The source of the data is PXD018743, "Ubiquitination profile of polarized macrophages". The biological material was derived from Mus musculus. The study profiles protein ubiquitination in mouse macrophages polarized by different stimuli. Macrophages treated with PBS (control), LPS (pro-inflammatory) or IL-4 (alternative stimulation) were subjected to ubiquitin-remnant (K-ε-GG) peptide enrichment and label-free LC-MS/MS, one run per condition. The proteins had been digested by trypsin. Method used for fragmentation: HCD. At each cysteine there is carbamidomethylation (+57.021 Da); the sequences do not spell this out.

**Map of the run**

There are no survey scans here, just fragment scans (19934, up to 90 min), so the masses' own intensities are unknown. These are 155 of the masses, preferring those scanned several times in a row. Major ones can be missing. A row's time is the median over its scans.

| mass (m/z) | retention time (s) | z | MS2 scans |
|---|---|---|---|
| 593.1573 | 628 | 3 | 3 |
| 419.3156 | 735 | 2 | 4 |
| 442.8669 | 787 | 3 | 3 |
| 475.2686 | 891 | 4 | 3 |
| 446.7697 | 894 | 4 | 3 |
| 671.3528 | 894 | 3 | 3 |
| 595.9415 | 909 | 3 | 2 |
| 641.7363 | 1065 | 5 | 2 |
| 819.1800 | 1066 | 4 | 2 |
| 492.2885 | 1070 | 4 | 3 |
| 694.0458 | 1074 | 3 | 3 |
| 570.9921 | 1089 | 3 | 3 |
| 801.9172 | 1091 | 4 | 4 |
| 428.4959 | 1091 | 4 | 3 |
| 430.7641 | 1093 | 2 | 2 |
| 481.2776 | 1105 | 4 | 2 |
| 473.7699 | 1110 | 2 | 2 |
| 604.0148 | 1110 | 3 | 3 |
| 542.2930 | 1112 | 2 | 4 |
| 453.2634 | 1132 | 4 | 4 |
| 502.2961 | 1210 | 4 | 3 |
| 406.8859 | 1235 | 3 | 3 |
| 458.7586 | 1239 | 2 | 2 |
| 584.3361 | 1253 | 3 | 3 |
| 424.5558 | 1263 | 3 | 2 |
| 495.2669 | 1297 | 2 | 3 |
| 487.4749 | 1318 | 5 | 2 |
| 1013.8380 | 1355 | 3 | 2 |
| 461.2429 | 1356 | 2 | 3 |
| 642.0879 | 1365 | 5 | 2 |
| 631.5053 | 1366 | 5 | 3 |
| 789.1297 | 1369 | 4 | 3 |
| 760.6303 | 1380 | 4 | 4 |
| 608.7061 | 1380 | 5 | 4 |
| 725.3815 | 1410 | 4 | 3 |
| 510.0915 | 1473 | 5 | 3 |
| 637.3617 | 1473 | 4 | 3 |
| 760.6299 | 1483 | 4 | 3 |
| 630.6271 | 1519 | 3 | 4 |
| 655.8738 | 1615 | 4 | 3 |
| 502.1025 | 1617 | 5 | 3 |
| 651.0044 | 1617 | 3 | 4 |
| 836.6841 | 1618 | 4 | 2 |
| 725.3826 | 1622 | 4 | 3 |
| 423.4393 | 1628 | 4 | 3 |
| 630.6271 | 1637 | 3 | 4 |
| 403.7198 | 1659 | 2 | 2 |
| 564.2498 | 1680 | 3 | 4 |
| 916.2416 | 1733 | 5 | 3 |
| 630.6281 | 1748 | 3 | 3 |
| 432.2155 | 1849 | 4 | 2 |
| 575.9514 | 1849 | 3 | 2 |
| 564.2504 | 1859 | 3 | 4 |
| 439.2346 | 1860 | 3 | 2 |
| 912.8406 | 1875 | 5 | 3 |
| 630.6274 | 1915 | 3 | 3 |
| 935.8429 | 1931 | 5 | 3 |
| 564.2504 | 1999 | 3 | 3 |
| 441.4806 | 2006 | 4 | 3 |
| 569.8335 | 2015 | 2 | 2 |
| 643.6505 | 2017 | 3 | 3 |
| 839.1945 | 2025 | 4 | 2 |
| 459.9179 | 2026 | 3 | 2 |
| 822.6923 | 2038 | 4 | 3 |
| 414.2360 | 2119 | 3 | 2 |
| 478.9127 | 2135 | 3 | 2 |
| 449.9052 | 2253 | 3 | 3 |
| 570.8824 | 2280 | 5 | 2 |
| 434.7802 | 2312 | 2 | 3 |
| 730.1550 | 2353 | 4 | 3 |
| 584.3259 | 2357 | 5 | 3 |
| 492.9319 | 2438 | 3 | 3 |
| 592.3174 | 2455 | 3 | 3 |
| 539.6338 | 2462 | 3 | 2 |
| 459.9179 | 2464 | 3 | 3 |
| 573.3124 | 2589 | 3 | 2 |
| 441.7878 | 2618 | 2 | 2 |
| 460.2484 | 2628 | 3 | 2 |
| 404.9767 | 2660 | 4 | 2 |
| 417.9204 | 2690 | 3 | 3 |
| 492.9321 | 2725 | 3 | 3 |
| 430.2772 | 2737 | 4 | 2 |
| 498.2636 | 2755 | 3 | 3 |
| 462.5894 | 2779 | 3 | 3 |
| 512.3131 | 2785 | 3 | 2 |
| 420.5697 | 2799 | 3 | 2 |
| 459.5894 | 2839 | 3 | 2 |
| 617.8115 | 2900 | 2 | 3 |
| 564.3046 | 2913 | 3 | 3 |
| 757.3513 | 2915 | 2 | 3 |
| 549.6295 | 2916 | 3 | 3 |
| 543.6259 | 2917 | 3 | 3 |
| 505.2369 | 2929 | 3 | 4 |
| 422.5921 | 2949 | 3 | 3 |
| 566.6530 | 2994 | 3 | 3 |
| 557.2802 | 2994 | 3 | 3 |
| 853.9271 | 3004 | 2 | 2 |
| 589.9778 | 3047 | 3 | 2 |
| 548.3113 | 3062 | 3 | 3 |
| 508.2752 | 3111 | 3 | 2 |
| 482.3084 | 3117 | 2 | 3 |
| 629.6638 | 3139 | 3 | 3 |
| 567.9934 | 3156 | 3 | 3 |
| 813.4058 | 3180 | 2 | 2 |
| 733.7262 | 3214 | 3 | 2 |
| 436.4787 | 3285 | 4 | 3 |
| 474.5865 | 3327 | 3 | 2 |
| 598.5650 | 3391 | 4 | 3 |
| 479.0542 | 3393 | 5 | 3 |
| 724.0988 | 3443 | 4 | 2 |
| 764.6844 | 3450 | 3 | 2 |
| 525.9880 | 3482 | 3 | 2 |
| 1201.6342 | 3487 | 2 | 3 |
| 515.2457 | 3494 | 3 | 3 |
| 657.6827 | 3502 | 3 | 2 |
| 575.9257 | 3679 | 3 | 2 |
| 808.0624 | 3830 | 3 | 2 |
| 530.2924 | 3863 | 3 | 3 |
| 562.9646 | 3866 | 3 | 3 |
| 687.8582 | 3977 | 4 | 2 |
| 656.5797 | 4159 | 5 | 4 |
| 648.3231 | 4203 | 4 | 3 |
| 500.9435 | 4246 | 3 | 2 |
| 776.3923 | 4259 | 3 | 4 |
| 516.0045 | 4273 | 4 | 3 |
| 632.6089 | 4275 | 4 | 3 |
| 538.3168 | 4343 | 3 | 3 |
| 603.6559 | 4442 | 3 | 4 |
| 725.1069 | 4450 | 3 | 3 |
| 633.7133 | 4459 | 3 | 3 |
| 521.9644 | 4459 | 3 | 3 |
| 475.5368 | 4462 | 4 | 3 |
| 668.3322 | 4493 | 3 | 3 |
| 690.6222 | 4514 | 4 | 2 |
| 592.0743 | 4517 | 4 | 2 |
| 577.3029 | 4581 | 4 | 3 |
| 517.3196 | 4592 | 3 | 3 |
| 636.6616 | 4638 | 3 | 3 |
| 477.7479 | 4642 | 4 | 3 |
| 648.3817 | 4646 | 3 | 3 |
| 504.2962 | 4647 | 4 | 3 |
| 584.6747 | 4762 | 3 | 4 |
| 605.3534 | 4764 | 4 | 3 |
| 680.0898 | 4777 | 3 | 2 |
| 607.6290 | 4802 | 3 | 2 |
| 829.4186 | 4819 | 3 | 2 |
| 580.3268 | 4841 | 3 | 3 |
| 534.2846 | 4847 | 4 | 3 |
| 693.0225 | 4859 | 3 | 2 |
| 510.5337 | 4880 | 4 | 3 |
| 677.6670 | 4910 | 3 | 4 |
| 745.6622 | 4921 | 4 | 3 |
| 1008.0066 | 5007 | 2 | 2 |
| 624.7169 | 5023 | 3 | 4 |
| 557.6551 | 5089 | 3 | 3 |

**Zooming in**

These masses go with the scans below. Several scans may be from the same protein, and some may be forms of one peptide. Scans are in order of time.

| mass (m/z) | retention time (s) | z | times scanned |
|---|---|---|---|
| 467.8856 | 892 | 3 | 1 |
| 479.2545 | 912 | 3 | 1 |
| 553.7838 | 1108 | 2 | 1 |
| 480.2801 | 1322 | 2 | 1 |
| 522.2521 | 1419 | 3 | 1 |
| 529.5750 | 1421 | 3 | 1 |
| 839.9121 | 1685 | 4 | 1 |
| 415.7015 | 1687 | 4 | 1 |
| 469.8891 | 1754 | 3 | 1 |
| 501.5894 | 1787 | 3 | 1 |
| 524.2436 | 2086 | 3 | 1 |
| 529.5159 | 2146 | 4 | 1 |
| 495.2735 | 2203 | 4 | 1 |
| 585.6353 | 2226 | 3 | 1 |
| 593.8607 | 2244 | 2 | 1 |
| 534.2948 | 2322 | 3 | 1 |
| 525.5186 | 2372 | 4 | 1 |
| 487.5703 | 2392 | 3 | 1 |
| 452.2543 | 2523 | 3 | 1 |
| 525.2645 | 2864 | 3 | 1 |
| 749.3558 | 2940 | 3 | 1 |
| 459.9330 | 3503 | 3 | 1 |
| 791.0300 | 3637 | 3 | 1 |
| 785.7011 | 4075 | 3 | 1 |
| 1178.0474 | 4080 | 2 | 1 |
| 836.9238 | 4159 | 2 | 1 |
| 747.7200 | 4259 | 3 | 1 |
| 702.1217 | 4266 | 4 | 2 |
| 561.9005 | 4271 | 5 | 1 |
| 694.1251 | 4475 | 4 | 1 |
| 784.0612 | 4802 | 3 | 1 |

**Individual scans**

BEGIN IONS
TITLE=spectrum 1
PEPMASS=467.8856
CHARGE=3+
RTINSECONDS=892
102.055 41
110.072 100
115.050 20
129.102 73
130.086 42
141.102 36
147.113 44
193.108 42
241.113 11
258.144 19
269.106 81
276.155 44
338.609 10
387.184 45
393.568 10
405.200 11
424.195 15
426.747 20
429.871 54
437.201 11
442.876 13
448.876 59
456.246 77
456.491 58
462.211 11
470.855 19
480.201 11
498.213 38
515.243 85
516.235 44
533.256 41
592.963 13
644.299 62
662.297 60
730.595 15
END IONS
Peak assignments: 147.113 y1+ +K; 276.155 y2+ +E; 405.200 y3+ +E; 533.256 y4+ +Q; 662.297 y5+ +E; 269.106 b2+ +HM; 498.213 b4+ +TQ; 129.102 y1-H2O+; 130.086 y1-NH3+; 258.144 y2-H2O+; 387.184 y3-H2O+; 515.243 y4-H2O+; 480.201 b4-H2O+; 241.113 a2+; 462.211 p-NH3+++; 102.055 immonium E; 110.072 immonium H
Proposed sequence: HMTQK[GG]EQEEK
Est. probability: 0.99
Source protein: WD repeat and FYVE domain-containing protein 3 (Wdfy3, Q6VNB8)

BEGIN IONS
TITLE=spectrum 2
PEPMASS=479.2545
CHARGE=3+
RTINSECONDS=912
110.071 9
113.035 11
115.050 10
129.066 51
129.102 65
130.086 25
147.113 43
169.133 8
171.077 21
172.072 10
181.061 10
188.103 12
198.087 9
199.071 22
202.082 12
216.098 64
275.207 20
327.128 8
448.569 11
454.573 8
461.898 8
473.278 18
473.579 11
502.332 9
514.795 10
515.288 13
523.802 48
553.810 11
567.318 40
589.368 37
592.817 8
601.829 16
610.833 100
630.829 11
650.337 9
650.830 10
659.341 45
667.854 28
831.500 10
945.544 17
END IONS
Peak assignments: 147.113 y1+ +K; 275.207 y2+ +K; 502.332 y4+ +NL; 589.368 y5+ +S; 831.500 y6+ +K[GG]; 945.544 y7+ +N; 473.278 y7++; 523.802 y8++ +T; 567.318 y9++ +S; 610.833 y10++ +S; 667.854 y11++ +N; 216.098 b2+ +TN; 129.102 y1-H2O+; 130.086 y1-NH3+; 514.795 y8-H2O++; 515.288 y8-NH3++; 601.829 y10-H2O++; 659.341 y11-NH3++; 198.087 b2-H2O+; 199.071 b2-NH3+; 188.103 a2+; 473.579 p-NH3+++; 202.082 internal NS
Proposed sequence: TNSSTNK[GG]SNLKK
Est. probability: 0.99
Source protein: von Willebrand factor A domain-containing protein 5A (Vwa5a, Q99KC8)

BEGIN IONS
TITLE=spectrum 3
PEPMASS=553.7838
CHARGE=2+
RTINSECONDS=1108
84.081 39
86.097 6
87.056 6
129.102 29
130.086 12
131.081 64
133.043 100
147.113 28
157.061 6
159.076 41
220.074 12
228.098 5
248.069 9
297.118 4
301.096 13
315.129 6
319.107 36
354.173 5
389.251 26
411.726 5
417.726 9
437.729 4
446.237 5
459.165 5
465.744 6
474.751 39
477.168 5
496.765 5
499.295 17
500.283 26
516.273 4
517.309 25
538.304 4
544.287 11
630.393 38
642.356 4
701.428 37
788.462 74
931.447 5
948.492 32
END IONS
Peak assignments: 147.113 y1+ +K; 389.251 y2+ +K[GG]; 517.309 y3+ +Q; 630.393 y4+ +I; 701.428 y5+ +A; 788.462 y6+ +S; 948.492 y7+ +C; 474.751 y7++; 159.076 b2+ +SA; 319.107 b3+ +C; 129.102 y1-H2O+; 130.086 y1-NH3+; 499.295 y3-H2O+; 500.283 y3-NH3+; 465.744 y7-H2O++; 301.096 b3-H2O+; 459.165 b5-H2O+; 131.081 a2+; 220.074 internal CS-CO; 248.069 internal CS; 84.081 immonium K-NH3; 86.097 immonium L/I; 133.043 immonium C(cam)
Proposed sequence: SACSAIQK[GG]K
Est. probability: 0.99
Source protein: von Willebrand factor A domain-containing protein 5A (Vwa5a, Q99KC8)

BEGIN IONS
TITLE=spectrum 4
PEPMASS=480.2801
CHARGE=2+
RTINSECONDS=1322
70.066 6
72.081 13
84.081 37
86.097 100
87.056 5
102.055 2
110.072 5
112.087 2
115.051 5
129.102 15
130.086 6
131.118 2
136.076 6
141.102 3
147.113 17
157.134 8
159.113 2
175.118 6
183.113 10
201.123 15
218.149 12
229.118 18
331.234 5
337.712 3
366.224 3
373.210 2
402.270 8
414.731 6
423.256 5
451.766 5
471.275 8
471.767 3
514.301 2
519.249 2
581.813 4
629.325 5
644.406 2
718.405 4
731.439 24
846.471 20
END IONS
Peak assignments: 147.113 y1+ +K; 218.149 y2+ +A; 331.234 y3+ +I; 402.270 y4+ +A; 644.406 y5+ +K[GG]; 731.439 y6+ +S; 366.224 y6++; 846.471 y7+ +D; 229.118 b2+ +LD; 629.325 b5+ +SK[GG]A; 129.102 y1-H2O+; 130.086 y1-NH3+; 414.731 y7-H2O++; 201.123 a2+; 471.275 p-H2O++; 471.767 p-NH3++; 514.301 internal SK[GG]AI; 84.081 immonium K-NH3; 86.097 immonium L/I
Proposed sequence: LDSK[GG]AIAK
Est. probability: 0.99
Source protein: WD repeat and FYVE domain-containing protein 3 (Wdfy3, Q6VNB8)

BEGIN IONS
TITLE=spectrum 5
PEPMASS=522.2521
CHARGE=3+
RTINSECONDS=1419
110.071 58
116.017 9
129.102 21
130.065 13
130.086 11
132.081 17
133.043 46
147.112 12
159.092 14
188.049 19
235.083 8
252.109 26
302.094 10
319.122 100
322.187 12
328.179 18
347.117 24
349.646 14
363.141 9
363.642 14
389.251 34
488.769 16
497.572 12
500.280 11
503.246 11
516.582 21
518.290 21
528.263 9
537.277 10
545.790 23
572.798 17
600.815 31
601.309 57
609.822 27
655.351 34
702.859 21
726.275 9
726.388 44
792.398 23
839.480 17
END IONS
Peak assignments: 147.112 y1+ +K; 389.251 y2+ +K[GG]; 518.290 y3+ +E; 655.351 y4+ +H; 328.179 y4++; 726.388 y5+ +A; 488.769 y7++ +HL; 545.790 y8++ +N; 609.822 y9++ +Q; 702.859 y10++ +W; 347.117 b2+ +CW; 726.275 b5+ +QNH; 363.642 b5++; 129.102 y1-H2O+; 130.086 y1-NH3+; 500.280 y3-H2O+; 537.277 y8-NH3++; 600.815 y9-H2O++; 601.309 y9-NH3++; 133.043 a1+; 319.122 a2+; 252.109 internal NH; 322.187 internal HLA; 110.071 immonium H; 159.092 immonium W
Proposed sequence: CWQNHLAHEK[GG]K
Est. probability: 0.99
Source protein: WD repeat and FYVE domain-containing protein 3 (Wdfy3, Q6VNB8)

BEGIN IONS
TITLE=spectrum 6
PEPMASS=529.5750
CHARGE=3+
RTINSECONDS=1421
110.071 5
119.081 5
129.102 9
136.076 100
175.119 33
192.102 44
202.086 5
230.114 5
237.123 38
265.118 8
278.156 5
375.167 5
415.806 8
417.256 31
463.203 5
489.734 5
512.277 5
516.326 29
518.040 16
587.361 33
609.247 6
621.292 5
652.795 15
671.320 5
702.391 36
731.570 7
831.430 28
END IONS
Peak assignments: 175.119 y1+ +R; 417.256 y2+ +K[GG]; 516.326 y3+ +V; 587.361 y4+ +A; 702.391 y5+ +D; 831.430 y6+ +E; 489.734 y7++ +M[Oxidation]; 265.118 b2+ +YT; 609.247 b5+ +QDT; 652.795 y10-H2O++; 375.167 b3-H2O+; 237.123 a2+; 230.114 internal TQ; 136.076 immonium Y
Proposed sequence: YTQDTM[Oxidation]EDAVK[GG]R
Est. probability: 0.99
Source protein: von Willebrand factor A domain-containing protein 5A (Vwa5a, Q99KC8)

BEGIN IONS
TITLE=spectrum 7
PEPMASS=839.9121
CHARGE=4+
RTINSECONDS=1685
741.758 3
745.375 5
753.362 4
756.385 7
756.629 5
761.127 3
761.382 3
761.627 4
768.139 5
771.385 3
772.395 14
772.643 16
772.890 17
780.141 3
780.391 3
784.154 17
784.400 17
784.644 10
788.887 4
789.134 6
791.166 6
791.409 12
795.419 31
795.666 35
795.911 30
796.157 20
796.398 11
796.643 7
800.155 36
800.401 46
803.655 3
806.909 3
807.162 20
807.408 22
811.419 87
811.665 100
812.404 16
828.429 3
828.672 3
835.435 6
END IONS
Peak assignments: nothing assigned
Proposed sequence: unassigned

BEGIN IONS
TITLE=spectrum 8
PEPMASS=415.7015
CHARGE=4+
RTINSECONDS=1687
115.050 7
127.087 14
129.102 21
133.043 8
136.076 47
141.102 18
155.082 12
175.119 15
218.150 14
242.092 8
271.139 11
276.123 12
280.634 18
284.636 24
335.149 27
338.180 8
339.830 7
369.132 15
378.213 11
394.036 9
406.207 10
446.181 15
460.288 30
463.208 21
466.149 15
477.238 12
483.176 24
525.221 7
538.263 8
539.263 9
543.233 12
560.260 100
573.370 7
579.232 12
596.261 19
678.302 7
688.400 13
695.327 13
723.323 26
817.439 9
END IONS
Peak assignments: 175.119 y1+ +R; 335.149 y2+ +C; 463.208 y3+ +Q; 560.260 y4+ +P; 280.634 y4++; 723.323 y5+ +Y; 369.132 b3+ +CAH; 483.176 b4+ +N; 242.092 b4++; 596.261 b5+ +I; 695.327 b6+ +V; 446.181 y3-NH3+; 543.233 y4-NH3+; 466.149 b4-NH3+; 579.232 b5-NH3+; 678.302 b6-NH3+; 133.043 a1+; 378.213 internal K[GG]Y-CO; 406.207 internal K[GG]Y; 136.076 immonium Y
Proposed sequence: CAHNIVK[GG]YPQCR
Est. probability: 0.99
Source protein: WD repeat and FYVE domain-containing protein 3 (Wdfy3, Q6VNB8)

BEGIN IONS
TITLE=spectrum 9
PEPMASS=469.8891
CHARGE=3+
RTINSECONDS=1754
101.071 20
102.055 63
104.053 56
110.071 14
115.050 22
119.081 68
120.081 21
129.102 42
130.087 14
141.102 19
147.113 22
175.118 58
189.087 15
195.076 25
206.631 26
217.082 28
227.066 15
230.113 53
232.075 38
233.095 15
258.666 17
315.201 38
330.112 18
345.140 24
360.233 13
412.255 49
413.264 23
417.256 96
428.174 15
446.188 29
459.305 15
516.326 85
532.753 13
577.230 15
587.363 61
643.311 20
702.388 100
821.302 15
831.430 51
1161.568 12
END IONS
Compared with scan 6, this peptide measures about 179.06 Da lighter. Shared peaks include that scan's y1+, y2+, y3+, y4+, y5+ and y6+.
Peak assignments: 175.118 y1+ +R; 417.256 y2+ +K[GG]; 516.326 y3+ +V; 258.666 y3++; 587.363 y4+ +A; 702.388 y5+ +D; 831.430 y6+ +E; 230.113 b2+ +TQ; 345.140 b3+ +D; 446.188 b4+ +T; 577.230 b5+ +M; 821.302 b7+ +ED; 428.174 b4-H2O+; 189.087 internal DT-CO; 217.082 internal DT; 233.095 internal TM; 101.071 immonium Q; 102.055 immonium E; 104.053 immonium M
Proposed sequence: TQDTMEDAVK[GG]R
Est. probability: 0.99
Source protein: von Willebrand factor A domain-containing protein 5A (Vwa5a, Q99KC8)

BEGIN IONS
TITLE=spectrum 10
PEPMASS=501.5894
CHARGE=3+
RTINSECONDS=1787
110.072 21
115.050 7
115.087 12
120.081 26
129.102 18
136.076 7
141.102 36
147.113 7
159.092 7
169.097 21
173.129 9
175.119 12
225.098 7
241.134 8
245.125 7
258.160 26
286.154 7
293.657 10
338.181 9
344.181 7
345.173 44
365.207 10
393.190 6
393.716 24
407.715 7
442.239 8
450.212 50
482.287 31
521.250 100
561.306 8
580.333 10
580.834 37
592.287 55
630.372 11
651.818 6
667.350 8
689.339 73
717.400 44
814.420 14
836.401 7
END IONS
Peak assignments: nothing assigned
Proposed sequence: unidentified

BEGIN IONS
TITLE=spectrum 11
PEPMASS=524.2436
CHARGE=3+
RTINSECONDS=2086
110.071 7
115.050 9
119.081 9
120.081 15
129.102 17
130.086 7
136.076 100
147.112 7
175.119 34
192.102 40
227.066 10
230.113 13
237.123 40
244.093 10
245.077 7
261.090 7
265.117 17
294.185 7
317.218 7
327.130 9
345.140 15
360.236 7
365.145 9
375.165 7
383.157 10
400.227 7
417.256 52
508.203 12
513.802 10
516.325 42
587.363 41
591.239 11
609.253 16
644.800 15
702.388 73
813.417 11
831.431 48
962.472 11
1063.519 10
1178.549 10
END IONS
Relative to scan 6, this peptide measures about 15.99 Da lighter. Recurring here: that scan's b2+, b5+, y1+, y2+, y3+, y4+, y5+ and y6+.
Peak assignments: 175.119 y1+ +R; 417.256 y2+ +K[GG]; 516.325 y3+ +V; 587.363 y4+ +A; 294.185 y4++; 702.388 y5+ +D; 831.431 y6+ +E; 962.472 y7+ +M; 1063.519 y8+ +T; 1178.549 y9+ +D; 265.117 b2+ +YT; 508.203 b4+ +QD; 609.253 b5+ +T; 400.227 y2-NH3+; 813.417 y6-H2O+; 644.800 y10-H2O++; 375.165 b3-H2O+; 591.239 b5-H2O+; 237.123 a2+; 227.066 internal ED-H2O; 230.113 internal TQ; 244.093 internal QD; 245.077 internal ED; 261.090 internal ME; 327.130 internal TQD-H2O; 345.140 internal TQD; 136.076 immonium Y
Proposed sequence: YTQDTMEDAVK[GG]R
Est. probability: 0.99
Source protein: von Willebrand factor A domain-containing protein 5A (Vwa5a, Q99KC8)

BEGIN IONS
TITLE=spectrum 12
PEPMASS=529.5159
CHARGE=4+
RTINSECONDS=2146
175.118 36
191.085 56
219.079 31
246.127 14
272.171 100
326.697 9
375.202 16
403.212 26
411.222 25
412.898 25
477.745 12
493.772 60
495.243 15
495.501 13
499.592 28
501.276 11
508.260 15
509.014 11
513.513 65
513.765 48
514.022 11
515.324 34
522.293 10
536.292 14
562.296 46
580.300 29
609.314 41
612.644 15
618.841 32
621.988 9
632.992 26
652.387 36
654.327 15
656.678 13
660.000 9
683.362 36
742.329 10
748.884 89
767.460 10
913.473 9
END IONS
Peak assignments: 175.118 y1+ +R; 272.171 y2+ +P; 493.772 y9++; 562.296 y10++ +H; 375.202 y10+++; 618.841 y11++ +L; 412.898 y11+++; 683.362 y12++ +E; 748.884 y13++ +M; 499.592 y13+++; 580.300 y14+++ +K[GG]; 913.473 y15++ +S; 609.314 y15+++; 632.992 y16+++ +A; 656.678 y17+++ +A; 219.079 b2+ +M[Oxidation]A; 191.085 a2+; 513.513 p-CH4SO++++; 513.765 p-CH4SO++++ isotope
Proposed sequence: M[Oxidation]AASK[GG]MELHALSTGREPR
Est. probability: 0.99
Source protein: Proteasome subunit beta type-10 (Psmb10, O35955)

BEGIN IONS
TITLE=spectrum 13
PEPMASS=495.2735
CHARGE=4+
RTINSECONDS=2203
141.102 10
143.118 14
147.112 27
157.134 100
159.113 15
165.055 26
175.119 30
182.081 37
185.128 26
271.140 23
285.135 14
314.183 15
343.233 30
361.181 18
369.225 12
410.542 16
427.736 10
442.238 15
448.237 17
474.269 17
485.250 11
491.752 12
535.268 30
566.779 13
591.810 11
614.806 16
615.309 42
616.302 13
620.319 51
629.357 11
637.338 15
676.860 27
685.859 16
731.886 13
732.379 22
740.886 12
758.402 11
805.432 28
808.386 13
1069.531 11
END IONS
Peak assignments: 147.112 y1+ +K; 343.233 y3+ +PV; 629.357 y6+ +NAT; 758.402 y7+ +E; 448.237 y8++ +H; 491.752 y9++ +S; 1069.531 y10+ +S; 535.268 y10++; 591.810 y11++ +I; 620.319 y12++ +G; 676.860 y13++ +L; 740.886 y14++ +Q; 185.128 b2+ +AI; 732.379 b13++; 731.886 y14-H2O++; 157.134 a2+; 314.183 internal AK[GG]; 442.238 internal AK[GG]Q
Proposed sequence: AIAK[GG]QLGISSHENATPVK
Est. probability: 0.99
Source protein: WD repeat and FYVE domain-containing protein 3 (Wdfy3, Q6VNB8)

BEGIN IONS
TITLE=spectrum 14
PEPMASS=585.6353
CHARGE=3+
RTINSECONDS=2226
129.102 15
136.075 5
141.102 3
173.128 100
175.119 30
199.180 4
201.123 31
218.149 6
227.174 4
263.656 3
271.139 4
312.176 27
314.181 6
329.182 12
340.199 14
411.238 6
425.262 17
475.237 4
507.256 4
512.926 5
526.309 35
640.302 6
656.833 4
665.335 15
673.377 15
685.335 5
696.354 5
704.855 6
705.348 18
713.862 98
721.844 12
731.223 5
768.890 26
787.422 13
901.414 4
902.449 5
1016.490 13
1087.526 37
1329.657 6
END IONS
Peak assignments: 175.119 y1+ +R; 312.176 y2+ +H; 425.262 y3+ +I; 526.309 y4+ +T; 263.656 y4++; 673.377 y5+ +F; 787.422 y6+ +N; 902.449 y7+ +D; 1016.490 y8+ +N; 1087.526 y9+ +A; 1329.657 y10+ +K[GG]; 665.335 y10++; 713.862 y11++ +P; 201.123 b2+ +SL; 329.182 b3+ +Q; 704.855 y11-H2O++; 705.348 y11-NH3++; 768.890 y12-H2O++; 173.128 a2+; 314.181 internal K[GG]A; 340.199 internal PK[GG]; 411.238 internal PK[GG]A; 640.302 internal PK[GG]AND
Proposed sequence: SLQPK[GG]ANDNFTIHR
Est. probability: 0.99
Source protein: von Willebrand factor A domain-containing protein 5A (Vwa5a, Q99KC8)

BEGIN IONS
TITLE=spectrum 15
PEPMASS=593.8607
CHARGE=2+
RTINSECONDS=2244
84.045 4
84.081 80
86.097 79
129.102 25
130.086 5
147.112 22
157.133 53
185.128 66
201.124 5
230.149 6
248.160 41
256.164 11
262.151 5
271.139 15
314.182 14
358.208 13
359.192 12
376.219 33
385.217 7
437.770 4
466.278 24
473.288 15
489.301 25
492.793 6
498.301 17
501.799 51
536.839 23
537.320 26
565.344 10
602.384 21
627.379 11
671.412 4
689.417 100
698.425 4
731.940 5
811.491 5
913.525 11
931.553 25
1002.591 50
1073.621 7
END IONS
Peak assignments: 147.112 y1+ +K; 248.160 y2+ +T; 376.219 y3+ +Q; 489.301 y4+ +I; 602.384 y5+ +L; 689.417 y6+ +S; 931.553 y7+ +K[GG]; 466.278 y7++; 1002.591 y8+ +A; 501.799 y8++; 1073.621 y9+ +A; 537.320 y9++; 185.128 b2+ +LA; 256.164 b3+ +A; 498.301 b4+ +K[GG]; 698.425 b6+ +SL; 129.102 y1-H2O+; 130.086 y1-NH3+; 230.149 y2-H2O+; 358.208 y3-H2O+; 359.192 y3-NH3+; 671.412 y6-H2O+; 492.793 y8-H2O++; 157.133 a2+; 201.124 internal SL; 314.182 internal AK[GG]; 385.217 internal AAK[GG]; 84.045 immonium Q-NH3; 84.081 immonium K-NH3; 86.097 immonium L/I
Proposed sequence: LAAK[GG]SLIQTK
Est. probability: 0.99
Source protein: von Willebrand factor A domain-containing protein 5A (Vwa5a, Q99KC8)

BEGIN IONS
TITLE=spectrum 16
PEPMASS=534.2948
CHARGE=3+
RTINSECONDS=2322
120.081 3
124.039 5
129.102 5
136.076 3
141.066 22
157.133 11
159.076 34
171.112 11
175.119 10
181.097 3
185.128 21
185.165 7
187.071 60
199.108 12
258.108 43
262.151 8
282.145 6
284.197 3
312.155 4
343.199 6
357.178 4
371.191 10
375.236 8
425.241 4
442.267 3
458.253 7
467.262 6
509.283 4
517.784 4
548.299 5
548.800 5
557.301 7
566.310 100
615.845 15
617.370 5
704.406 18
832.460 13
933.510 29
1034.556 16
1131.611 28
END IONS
Peak assignments: 175.119 y1+ +R; 262.151 y2+ +S; 375.236 y3+ +L; 617.370 y4+ +K[GG]; 704.406 y5+ +S; 832.460 y6+ +Q; 933.510 y7+ +T; 467.262 y7++; 1034.556 y8+ +T; 517.784 y8++; 1131.611 y9+ +P; 566.310 y9++; 615.845 y10++ +V; 187.071 b2+ +GE; 258.108 b3+ +A; 371.191 b4+ +L; 458.253 y7-H2O++; 557.301 y9-H2O++; 159.076 a2+; 343.199 a4+; 157.133 internal AL-CO; 171.112 internal PT-CO; 181.097 internal PT-H2O; 185.128 internal AL; 199.108 internal PT; 284.197 internal ALV
Proposed sequence: GEALVPTTQSK[GG]LSR
Est. probability: 0.99
Source protein: WD repeat and FYVE domain-containing protein 3 (Wdfy3, Q6VNB8)

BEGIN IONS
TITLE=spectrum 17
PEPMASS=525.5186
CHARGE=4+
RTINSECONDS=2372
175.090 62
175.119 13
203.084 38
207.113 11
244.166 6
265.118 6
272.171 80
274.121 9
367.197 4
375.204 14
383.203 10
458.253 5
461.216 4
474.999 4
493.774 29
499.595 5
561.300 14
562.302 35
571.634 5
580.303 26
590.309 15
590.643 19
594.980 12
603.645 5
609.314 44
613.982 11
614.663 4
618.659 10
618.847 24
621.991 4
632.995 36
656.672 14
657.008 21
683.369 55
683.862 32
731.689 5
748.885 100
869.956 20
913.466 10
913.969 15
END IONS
Compared with scan 12, the neutral mass is about 15.99 Da lighter. The peaks in common include that scan's y12++, y13++, y13+++, y14+++, y15++, y15+++, y16+++ and y17+++. Moved by the same mass: scan 12's b2+ to 203.084.
Peak assignments: 175.119 y1+ +R; 272.171 y2+ +P; 458.253 y8++; 493.774 y9++ +A; 562.302 y10++ +H; 375.204 y10+++; 618.847 y11++ +L; 683.369 y12++ +E; 748.885 y13++ +M; 499.595 y13+++; 869.956 y14++ +K[GG]; 580.303 y14+++; 913.466 y15++ +S; 609.314 y15+++; 632.995 y16+++ +A; 474.999 y16++++; 656.672 y17+++ +A; 203.084 b2+ +MA; 274.121 b3+ +A; 383.203 y3-H2O+; 175.090 a2+; 461.216 internal SK[GG]M; 657.008 y17+++ isotope; 913.969 y15++ isotope
Proposed sequence: MAASK[GG]MELHALSTGREPR
Est. probability: 0.99
Source protein: Proteasome subunit beta type-10 (Psmb10, O35955)

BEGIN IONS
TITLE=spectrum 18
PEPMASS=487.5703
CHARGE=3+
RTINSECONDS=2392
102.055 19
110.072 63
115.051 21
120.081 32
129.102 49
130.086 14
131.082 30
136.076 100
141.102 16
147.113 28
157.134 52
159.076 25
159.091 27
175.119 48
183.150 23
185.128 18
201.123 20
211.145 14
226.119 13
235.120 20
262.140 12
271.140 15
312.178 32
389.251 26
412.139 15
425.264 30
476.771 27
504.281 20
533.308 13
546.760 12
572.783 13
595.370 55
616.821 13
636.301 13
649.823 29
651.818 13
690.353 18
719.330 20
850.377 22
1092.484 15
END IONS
Peak assignments: 147.113 y1+ +K; 389.251 y2+ +K[GG]; 504.281 y3+ +D; 690.353 y4+ +W; 1092.484 y8+; 651.818 y10++ +PL; 159.076 b2+ +AS; 129.102 y1-H2O+; 130.086 y1-NH3+; 131.082 a2+; 159.091 immonium W
Proposed sequence: ASPLNCGAWDK[GG]K
Est. probability: 0.99
Source protein: WD repeat and FYVE domain-containing protein 3 (Wdfy3, Q6VNB8)

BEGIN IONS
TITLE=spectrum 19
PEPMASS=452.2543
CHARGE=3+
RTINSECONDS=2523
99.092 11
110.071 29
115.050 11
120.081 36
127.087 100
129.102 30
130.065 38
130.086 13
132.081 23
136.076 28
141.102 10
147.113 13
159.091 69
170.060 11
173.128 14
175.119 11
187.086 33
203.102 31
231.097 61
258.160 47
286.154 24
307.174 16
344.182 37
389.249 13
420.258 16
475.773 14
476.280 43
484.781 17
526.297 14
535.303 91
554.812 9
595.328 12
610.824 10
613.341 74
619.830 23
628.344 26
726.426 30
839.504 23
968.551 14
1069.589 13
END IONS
Peak assignments: 147.113 y1+ +K; 389.249 y2+ +K[GG]; 476.280 y3+ +S; 613.341 y4+ +H; 307.174 y4++; 726.426 y5+ +I; 839.504 y6+ +L; 420.258 y6++; 968.551 y7+ +E; 484.781 y7++; 1069.589 y8+ +T; 535.303 y8++; 628.344 y9++ +W; 286.154 b2+ +VW; 129.102 y1-H2O+; 130.086 y1-NH3+; 595.328 y4-H2O+; 475.773 y7-H2O++; 526.297 y8-H2O++; 619.830 y9-NH3++; 258.160 a2+; 203.102 internal TE-CO; 231.097 internal TE; 344.182 internal TEL; 110.071 immonium H; 159.091 immonium W
Proposed sequence: VWTELIHSK[GG]K
Est. probability: 0.99
Source protein: WD repeat and FYVE domain-containing protein 3 (Wdfy3, Q6VNB8)

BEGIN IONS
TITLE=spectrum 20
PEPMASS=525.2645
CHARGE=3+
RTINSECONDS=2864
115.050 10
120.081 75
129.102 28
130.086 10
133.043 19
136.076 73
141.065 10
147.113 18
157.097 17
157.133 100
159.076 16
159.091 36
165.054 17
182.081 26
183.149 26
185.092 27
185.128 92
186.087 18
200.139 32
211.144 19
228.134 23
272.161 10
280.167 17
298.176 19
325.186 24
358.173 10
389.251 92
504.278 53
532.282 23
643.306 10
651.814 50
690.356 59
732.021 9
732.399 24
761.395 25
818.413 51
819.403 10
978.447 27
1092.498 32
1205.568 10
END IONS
Compared with scan 18, the neutral mass is about 113.08 Da heavier. Recurring here: scan 18's y1+, y2+, y3+, y4+, y8+ and y10++. Shifted by that mass: that scan's b2+ to 272.161 (b3+ here).
Peak assignments: 147.113 y1+ +K; 389.251 y2+ +K[GG]; 504.278 y3+ +D; 690.356 y4+ +W; 761.395 y5+ +A; 818.413 y6+ +G; 978.447 y7+ +C; 1092.498 y8+ +N; 1205.568 y9+ +L; 651.814 y10++ +P; 185.128 b2+ +LA; 272.161 b3+ +S; 129.102 y1-H2O+; 130.086 y1-NH3+; 643.306 y10-NH3++; 157.133 a2+; 141.065 internal AS-H2O; 157.097 internal SP-CO; 159.076 internal AS; 183.149 internal PL-CO; 185.092 internal SP; 200.139 internal LN-CO; 211.144 internal PL; 228.134 internal LN; 280.167 internal SPL-H2O; 298.176 internal SPL; 325.186 internal PLN; 358.173 internal DK[GG]; 133.043 immonium C(cam); 159.091 immonium W
Proposed sequence: LASPLNCGAWDK[GG]K
Est. probability: 0.99
Source protein: WD repeat and FYVE domain-containing protein 3 (Wdfy3, Q6VNB8)

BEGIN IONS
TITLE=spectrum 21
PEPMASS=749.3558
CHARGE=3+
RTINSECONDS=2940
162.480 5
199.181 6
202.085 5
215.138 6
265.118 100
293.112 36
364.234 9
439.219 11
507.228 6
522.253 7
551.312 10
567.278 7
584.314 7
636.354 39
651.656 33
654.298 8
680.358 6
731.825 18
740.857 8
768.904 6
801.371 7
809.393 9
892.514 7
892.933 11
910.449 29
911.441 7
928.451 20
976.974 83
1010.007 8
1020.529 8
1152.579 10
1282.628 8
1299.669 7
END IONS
Peak assignments: 439.219 y3+ +YEK; 567.278 y4+ +Q; 680.358 y5+ +I; 809.393 y6+ +E; 910.449 y7+ +T; 1152.579 y8+ +K[GG]; 1299.669 y9+ +F; 892.933 y13++; 928.451 y14++ +A; 976.974 y15++ +P; 651.656 y15+++; 293.112 b2+ +YE; 1282.628 y9-NH3+; 265.118 a2+; 507.228 internal PANSH; 654.298 internal PANSHF
Proposed sequence: YEPANSHFFK[GG]TEIQYEK selected as M+1
Est. probability: 0.99
Source protein: WD repeat and FYVE domain-containing protein 3 (Wdfy3, Q6VNB8)

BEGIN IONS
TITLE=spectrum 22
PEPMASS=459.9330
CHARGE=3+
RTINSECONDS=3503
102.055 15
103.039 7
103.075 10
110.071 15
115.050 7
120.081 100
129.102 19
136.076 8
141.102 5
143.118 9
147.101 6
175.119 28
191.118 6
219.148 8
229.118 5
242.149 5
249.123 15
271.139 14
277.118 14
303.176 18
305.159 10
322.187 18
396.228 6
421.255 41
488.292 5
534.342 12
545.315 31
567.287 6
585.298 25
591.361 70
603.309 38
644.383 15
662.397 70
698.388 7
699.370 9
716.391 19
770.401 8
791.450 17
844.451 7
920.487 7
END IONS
Peak assignments: 175.119 y1+ +R; 322.187 y2+ +F; 421.255 y3+ +V; 534.342 y4+ +L; 591.361 y5+ +G; 662.397 y6+ +A; 603.309 b5+; 716.391 b6+ +I; 844.451 b8+ +AG; 305.159 y2-NH3+; 585.298 b5-H2O+; 698.388 b6-H2O+; 699.370 b6-NH3+; 770.401 b7-NH3+; 242.149 internal IAG; 120.081 immonium F
Proposed sequence: K[GG]TGTTIAGLVFR
Est. probability: 0.99
Source protein: Proteasome subunit beta type-10 (Psmb10, O35955)

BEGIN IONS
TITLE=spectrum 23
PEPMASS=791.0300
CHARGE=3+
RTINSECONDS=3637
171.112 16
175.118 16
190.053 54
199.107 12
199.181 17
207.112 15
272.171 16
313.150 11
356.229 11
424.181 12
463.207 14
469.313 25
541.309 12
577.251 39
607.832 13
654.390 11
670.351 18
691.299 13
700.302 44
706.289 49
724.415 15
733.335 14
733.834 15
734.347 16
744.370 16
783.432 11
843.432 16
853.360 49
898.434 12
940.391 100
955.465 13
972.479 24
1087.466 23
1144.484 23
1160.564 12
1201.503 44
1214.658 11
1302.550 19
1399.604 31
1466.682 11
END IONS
Peak assignments: 175.118 y1+ +R; 463.207 y3+ +CQ; 577.251 y4+ +N; 706.289 y5+ +E; 853.360 y6+ +F; 940.391 y7+ +S; 1087.466 y8+ +F; 1144.484 y9+ +G; 1201.503 y10+ +G; 1302.550 y11+ +T; 1399.604 y12+ +P; 700.302 y12++; 190.053 b1+ +[Acetyl]-M[Oxidation]; 744.370 b5+; 843.432 b6+ +V; 972.479 b7+ +E; 691.299 y12-H2O++; 171.112 internal AV; 199.107 internal PT; 313.150 internal PTGG; 356.229 internal LK[GG]; 541.309 internal K[GG]QAV
Proposed sequence: [Acetyl]-M[Oxidation]LK[GG]QAVEPTGGFSFENCQR
Est. probability: 0.99
Source protein: Proteasome subunit beta type-10 (Psmb10, O35955)

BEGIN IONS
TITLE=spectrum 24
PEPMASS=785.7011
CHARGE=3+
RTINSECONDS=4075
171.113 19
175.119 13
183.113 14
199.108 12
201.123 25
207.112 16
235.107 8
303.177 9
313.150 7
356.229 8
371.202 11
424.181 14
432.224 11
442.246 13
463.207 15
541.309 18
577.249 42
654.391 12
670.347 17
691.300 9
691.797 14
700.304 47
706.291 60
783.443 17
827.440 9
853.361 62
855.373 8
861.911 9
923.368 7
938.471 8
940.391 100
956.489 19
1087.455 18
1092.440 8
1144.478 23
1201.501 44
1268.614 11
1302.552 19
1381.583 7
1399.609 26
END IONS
Against scan 23, the neutral mass is about 15.99 Da lighter. Recurring here: that scan's y6+, y7+, y8+, y9+, y10+, y11+, y12+ and y12++. Moved by the same mass: that scan's b6+ to 827.440, b7+ to 956.489.
Peak assignments: 175.119 y1+ +R; 303.177 y2+ +Q; 463.207 y3+ +C; 577.249 y4+ +N; 706.291 y5+ +E; 853.361 y6+ +F; 940.391 y7+ +S; 1087.455 y8+ +F; 1144.478 y9+ +G; 1201.501 y10+ +G; 1302.552 y11+ +T; 1399.609 y12+ +P; 700.304 y12++; 827.440 b6+; 956.489 b7+ +E; 1268.614 b11+; 923.368 y7-NH3+; 1381.583 y12-H2O+; 691.300 y12-H2O++; 691.797 y12-NH3++; 938.471 b7-H2O+; 171.113 internal AV; 199.108 internal PT; 207.112 internal FS-CO; 235.107 internal FS; 313.150 internal PTGG; 356.229 internal LK[GG]; 371.202 internal K[GG]Q; 541.309 internal K[GG]QAV
Proposed sequence: [Acetyl]-MLK[GG]QAVEPTGGFSFENCQR
Est. probability: 0.99
Source protein: Proteasome subunit beta type-10 (Psmb10, O35955)

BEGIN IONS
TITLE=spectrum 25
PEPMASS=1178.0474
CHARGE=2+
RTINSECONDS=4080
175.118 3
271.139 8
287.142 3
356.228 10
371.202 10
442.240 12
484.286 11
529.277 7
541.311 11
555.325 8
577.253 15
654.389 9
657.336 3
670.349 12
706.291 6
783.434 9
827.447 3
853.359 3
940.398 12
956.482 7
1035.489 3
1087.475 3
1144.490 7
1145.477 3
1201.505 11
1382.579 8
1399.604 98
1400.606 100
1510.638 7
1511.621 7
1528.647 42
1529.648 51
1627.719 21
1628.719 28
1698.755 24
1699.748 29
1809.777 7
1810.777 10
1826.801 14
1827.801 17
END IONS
Same neutral mass as scan 24, at another charge and at about the same time. Recurring here: that scan's y4+, y5+, y6+, y7+, y8+, y9+, y10+ and y12+.
Peak assignments: 175.118 y1+ +R; 577.253 y4+ +NCQ; 706.291 y5+ +E; 853.359 y6+ +F; 940.398 y7+ +S; 1087.475 y8+ +F; 1144.490 y9+ +G; 1201.505 y10+ +G; 1399.604 y12+ +PT; 1528.647 y13+ +E; 1627.719 y14+ +V; 1698.755 y15+ +A; 1826.801 y16+ +Q; 287.142 b2+ +[Acetyl]-ML; 529.277 b3+ +K[GG]; 657.336 b4+ +Q; 827.447 b6+ +AV; 956.482 b7+ +E; 1382.579 y12-NH3+; 1510.638 y13-H2O+; 1511.621 y13-NH3+; 1809.777 y16-NH3+; 356.228 internal LK[GG]; 371.202 internal K[GG]Q; 442.240 internal K[GG]QA; 484.286 internal LK[GG]Q; 541.311 internal K[GG]QAV; 555.325 internal LK[GG]QA; 1400.606 y12+ isotope; 1529.648 y13+ isotope; 1628.719 y14+ isotope; 1699.748 y15+ isotope; 1810.777 y16-NH3+ isotope; 1827.801 y16+ isotope
Proposed sequence: [Acetyl]-MLK[GG]QAVEPTGGFSFENCQR
Est. probability: 0.99
Source protein: Proteasome subunit beta type-10 (Psmb10, O35955)

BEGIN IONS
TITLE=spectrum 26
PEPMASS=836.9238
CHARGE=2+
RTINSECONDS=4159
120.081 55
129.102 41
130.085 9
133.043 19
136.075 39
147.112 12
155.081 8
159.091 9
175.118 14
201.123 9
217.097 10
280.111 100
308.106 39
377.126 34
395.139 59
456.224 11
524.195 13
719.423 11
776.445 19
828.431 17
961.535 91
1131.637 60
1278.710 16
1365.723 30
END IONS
Peak assignments: 147.112 y1+ +K; 719.423 y7+; 776.445 y8+ +G; 961.535 y10+ +GQ; 1131.637 y12+ +GI; 1278.710 y13+ +F; 1365.723 y14+ +S; 308.106 b2+ +CF; 395.139 b3+ +S; 129.102 y1-H2O+; 130.085 y1-NH3+; 377.126 b3-H2O+; 524.195 b4-H2O+; 133.043 a1+; 280.111 a2+; 201.123 internal SL; 120.081 immonium F
Proposed sequence: CFSFGIGQGASTSLIK
Est. probability: 0.90
Source protein: von Willebrand factor A domain-containing protein 5A (Vwa5a, Q99KC8)

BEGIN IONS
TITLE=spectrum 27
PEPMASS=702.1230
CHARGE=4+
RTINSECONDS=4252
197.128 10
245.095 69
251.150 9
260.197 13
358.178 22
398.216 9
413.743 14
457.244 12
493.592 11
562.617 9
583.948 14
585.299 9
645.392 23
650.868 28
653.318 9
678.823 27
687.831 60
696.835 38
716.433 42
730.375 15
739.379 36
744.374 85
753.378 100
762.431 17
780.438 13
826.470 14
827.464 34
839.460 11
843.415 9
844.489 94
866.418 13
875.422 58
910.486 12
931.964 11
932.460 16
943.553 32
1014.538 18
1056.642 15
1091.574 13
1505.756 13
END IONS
Peak assignments: 260.197 y2+ +LK; 645.392 y6+; 716.433 y7+ +A; 844.489 y8+ +Q; 943.553 y9+ +V; 1056.642 y10+ +L; 650.868 y12++ +PM[Oxidation]; 653.318 b12++; 696.835 b13++ +S; 1505.756 b14+ +I; 753.378 b14++; 875.422 b16++ +PM[Oxidation]; 583.948 b16+++; 931.964 b17++ +L; 826.470 y8-H2O+; 827.464 y8-NH3+; 413.743 y8-H2O++; 687.831 b13-H2O++; 744.374 b14-H2O++; 866.418 b16-H2O++; 245.095 internal PM[Oxidation]; 251.150 internal LH; 358.178 internal IPM[Oxidation]; 932.460 b17++ isotope
Proposed sequence: KAVAW[Dioxidation]LHDHAGSSIPM[Oxidation]LVQAANSLLK
Est. probability: 0.30
Source protein: von Willebrand factor A domain-containing protein 5A (Vwa5a, Q99KC8), if the peptide is right

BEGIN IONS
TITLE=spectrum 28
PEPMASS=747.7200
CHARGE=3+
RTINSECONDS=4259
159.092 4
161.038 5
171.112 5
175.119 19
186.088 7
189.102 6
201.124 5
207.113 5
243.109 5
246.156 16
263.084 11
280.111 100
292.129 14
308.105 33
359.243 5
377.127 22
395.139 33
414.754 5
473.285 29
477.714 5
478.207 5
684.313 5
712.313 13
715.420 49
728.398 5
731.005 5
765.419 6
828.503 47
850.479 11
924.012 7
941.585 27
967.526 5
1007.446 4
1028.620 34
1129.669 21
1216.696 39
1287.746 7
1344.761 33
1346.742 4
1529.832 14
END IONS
Relative to scan 26, this peptide measures about 568.31 Da heavier. The peaks in common include that scan's b2+ and b3+. Shifted by that mass: that scan's y1+ to 715.420 (y5+ here), y7+ to 1287.746 (y11+ here), y8+ to 1344.761 (y12+ here), y10+ to 1529.832 (y14+ here).
Peak assignments: 175.119 y1+ +R; 246.156 y2+ +A; 359.243 y3+ +I; 473.285 y4+ +N; 715.420 y5+ +K[GG]; 828.503 y6+ +I; 414.754 y6++; 941.585 y7+ +L; 1028.620 y8+ +S; 1129.669 y9+ +T; 1216.696 y10+ +S; 1287.746 y11+ +A; 1344.761 y12+ +G; 1529.832 y14+ +GQ; 765.419 y14++; 850.479 y16++ +GI; 924.012 y17++ +F; 967.526 y18++ +S; 308.105 b2+ +CF; 395.139 b3+ +S; 712.313 b6+ +FGI; 728.398 y13-NH3++; 377.127 b3-H2O+; 1007.446 b10-H2O+; 280.111 a2+; 684.313 a6+; 171.112 internal GI; 186.088 internal GQ; 201.124 internal SL; 243.109 internal GQG; 292.129 internal SFG
Proposed sequence: CFSFGIGQGASTSLIK[GG]NIAR
Est. probability: 0.99
Source protein: von Willebrand factor A domain-containing protein 5A (Vwa5a, Q99KC8)

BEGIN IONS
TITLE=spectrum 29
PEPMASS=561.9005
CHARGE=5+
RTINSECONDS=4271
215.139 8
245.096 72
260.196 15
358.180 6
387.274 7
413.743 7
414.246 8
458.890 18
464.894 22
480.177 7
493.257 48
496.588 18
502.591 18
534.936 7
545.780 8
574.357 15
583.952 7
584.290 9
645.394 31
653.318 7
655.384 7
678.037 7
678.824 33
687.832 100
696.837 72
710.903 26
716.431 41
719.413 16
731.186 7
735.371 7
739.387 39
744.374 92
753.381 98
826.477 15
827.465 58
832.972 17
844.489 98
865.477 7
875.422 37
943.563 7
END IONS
Peak assignments: 260.196 y2+ +LK; 574.357 y5+ +NSL; 645.394 y6+ +A; 716.431 y7+ +A; 844.489 y8+ +Q; 943.563 y9+ +V; 545.780 b9++; 653.318 b12++ +AGS; 696.837 b13++ +S; 464.894 b13+++; 753.381 b14++ +I; 502.591 b14+++; 534.936 b15+++ +P; 875.422 b16++ +M[Oxidation]; 583.952 b16+++; 826.477 y8-H2O+; 827.465 y8-NH3+; 413.743 y8-H2O++; 687.832 b13-H2O++; 744.374 b14-H2O++; 245.096 internal PM[Oxidation]; 358.180 internal IPM[Oxidation]; 584.290 b16+++ isotope
Proposed sequence: KAVAW[Dioxidation]LHDHAGSSIPM[Oxidation]LVQAANSLLK
Est. probability: 0.30
Source protein: von Willebrand factor A domain-containing protein 5A (Vwa5a, Q99KC8), if the peptide is right

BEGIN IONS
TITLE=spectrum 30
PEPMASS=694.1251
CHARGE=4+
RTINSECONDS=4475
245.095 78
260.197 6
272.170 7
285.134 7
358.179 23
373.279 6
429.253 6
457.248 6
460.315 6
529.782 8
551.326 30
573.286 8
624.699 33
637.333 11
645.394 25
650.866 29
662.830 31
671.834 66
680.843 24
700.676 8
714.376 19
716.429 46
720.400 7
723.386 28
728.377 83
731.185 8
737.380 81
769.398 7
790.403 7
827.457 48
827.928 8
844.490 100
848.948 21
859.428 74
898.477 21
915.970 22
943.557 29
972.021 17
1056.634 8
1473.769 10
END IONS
Peak assignments: 260.197 y2+ +LK; 373.279 y3+ +L; 460.315 y4+ +S; 645.394 y6+ +AN; 716.429 y7+ +A; 844.490 y8+ +Q; 943.557 y9+ +V; 1056.634 y10+ +L; 650.866 y12++ +PM[Oxidation]; 529.782 b9++; 637.333 b12++ +AGS; 680.843 b13++ +S; 1473.769 b14+ +I; 737.380 b14++; 859.428 b16++ +PM[Oxidation]; 573.286 b16+++; 915.970 b17++ +L; 827.457 y8-NH3+; 671.834 b13-H2O++; 728.377 b14-H2O++; 245.095 internal PM[Oxidation]; 358.179 internal IPM[Oxidation]; 457.248 internal PM[Oxidation]LV
Proposed sequence: KAVAWLHDHAGSSIPM[Oxidation]LVQAANSLLK
Est. probability: 0.90
Source protein: von Willebrand factor A domain-containing protein 5A (Vwa5a, Q99KC8)

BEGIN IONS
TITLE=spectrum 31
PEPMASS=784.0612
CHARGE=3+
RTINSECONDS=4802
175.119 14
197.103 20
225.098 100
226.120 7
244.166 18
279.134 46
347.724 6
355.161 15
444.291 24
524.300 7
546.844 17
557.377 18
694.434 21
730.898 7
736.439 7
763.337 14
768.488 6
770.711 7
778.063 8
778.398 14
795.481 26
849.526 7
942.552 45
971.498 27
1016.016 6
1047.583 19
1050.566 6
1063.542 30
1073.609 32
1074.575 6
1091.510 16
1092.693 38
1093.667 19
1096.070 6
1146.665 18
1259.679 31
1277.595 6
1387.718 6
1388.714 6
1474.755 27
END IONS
Peak assignments: 175.119 y1+ +R; 444.291 y4+ +AVV; 557.377 y5+ +I; 694.434 y6+ +H; 347.724 y6++; 795.481 y7+ +T; 942.552 y8+ +F; 1073.609 y9+ +M; 1259.679 y10+ +W; 1387.718 y11+ +Q; 1474.755 y12+ +S; 971.498 y16++; 1063.542 y18++ +PS; 225.098 b2+ +HS; 763.337 b7+; 1091.510 b10+ +ISQ; 1277.595 b11+ +W; 197.103 a2+; 778.063 p-H2O+++; 778.398 p-NH3+++; 226.120 internal PQ; 355.161 internal PQE; 1388.714 y11+ isotope
Proposed sequence: HSPSPQEISQWMFTHIAVVR
Est. probability: 0.99
Source protein: WD repeat and FYVE domain-containing protein 3 (Wdfy3, Q6VNB8)

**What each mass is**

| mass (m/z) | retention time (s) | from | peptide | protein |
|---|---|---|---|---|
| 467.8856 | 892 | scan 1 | HMTQK[GG]EQEEK | Wdfy3 |
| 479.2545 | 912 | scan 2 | TNSSTNK[GG]SNLKK | Vwa5a |
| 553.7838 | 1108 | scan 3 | SACSAIQK[GG]K | Vwa5a |
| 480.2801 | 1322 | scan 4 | LDSK[GG]AIAK | Wdfy3 |
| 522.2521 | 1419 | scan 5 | CWQNHLAHEK[GG]K | Wdfy3 |
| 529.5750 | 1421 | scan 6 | YTQDTM[Oxidation]EDAVK[GG]R | Vwa5a |
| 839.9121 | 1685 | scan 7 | no label | - |
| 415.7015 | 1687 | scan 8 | CAHNIVK[GG]YPQCR | Wdfy3 |
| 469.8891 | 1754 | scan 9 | TQDTMEDAVK[GG]R | Vwa5a |
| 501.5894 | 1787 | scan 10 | no label | - |
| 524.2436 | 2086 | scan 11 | YTQDTMEDAVK[GG]R | Vwa5a |
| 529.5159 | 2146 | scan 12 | M[Oxidation]AASK[GG]MELHALSTGREPR | Psmb10 |
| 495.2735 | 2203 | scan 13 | AIAK[GG]QLGISSHENATPVK | Wdfy3 |
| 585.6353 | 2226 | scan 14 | SLQPK[GG]ANDNFTIHR | Vwa5a |
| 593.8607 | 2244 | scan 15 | LAAK[GG]SLIQTK | Vwa5a |
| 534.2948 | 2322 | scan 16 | GEALVPTTQSK[GG]LSR | Wdfy3 |
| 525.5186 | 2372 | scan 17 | MAASK[GG]MELHALSTGREPR | Psmb10 |
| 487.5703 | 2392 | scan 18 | ASPLNCGAWDK[GG]K | Wdfy3 |
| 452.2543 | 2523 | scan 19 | VWTELIHSK[GG]K | Wdfy3 |
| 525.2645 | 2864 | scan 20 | LASPLNCGAWDK[GG]K | Wdfy3 |
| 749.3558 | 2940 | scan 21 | YEPANSHFFK[GG]TEIQYEK selected as M+1 | Wdfy3 |
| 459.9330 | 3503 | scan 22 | K[GG]TGTTIAGLVFR | Psmb10 |
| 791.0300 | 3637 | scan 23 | [Acetyl]-M[Oxidation]LK[GG]QAVEPTGGFSFENCQR | Psmb10 |
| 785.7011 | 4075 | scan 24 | [Acetyl]-MLK[GG]QAVEPTGGFSFENCQR | Psmb10 |
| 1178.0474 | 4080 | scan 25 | [Acetyl]-MLK[GG]QAVEPTGGFSFENCQR | Psmb10 |
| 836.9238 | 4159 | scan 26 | CFSFGIGQGASTSLIK | Vwa5a |
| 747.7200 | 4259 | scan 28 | CFSFGIGQGASTSLIK[GG]NIAR | Vwa5a |
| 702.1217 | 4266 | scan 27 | KAVAW[Dioxidation]LHDHAGSSIPM[Oxidation]LVQAANSLLK (only a guess) | Vwa5a, if the peptide is right |
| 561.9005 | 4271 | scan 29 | KAVAW[Dioxidation]LHDHAGSSIPM[Oxidation]LVQAANSLLK (only a guess) | Vwa5a, if the peptide is right |
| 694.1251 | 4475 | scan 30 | KAVAWLHDHAGSSIPM[Oxidation]LVQAANSLLK | Vwa5a |
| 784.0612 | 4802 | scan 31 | HSPSPQEISQWMFTHIAVVR | Wdfy3 |

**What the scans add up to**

- Scans 1, 4, 5, 8, 13, 16, 18, 19, 20, 21 and 31: 11 peptides of WD repeat and FYVE domain-containing protein 3 (Wdfy3, Q6VNB8). These scans cover residues 41-50, 575-586, 698-714, 946-958, 1346-1367, 2202-2211, 2246-2256, 2261-2274 and 2299-2318 of its 3508 residues.
- Scans 2, 3, 6, 9, 11, 14, 15, 26, 28 and 30: 9 peptides of von Willebrand factor A domain-containing protein 5A (Vwa5a, Q99KC8). These scans cover residues 345-356, 416-435, 534-557, 657-665, 667-678 and 758-783 of its 793 residues. Scans 27 and 29 may belong here too.
- Scans 12, 17, 22, 23, 24 and 25: 3 peptides of Proteasome subunit beta type-10 (Psmb10, O35955). These scans cover residues 1-19, 37-48 and 97-114 of its 273 residues.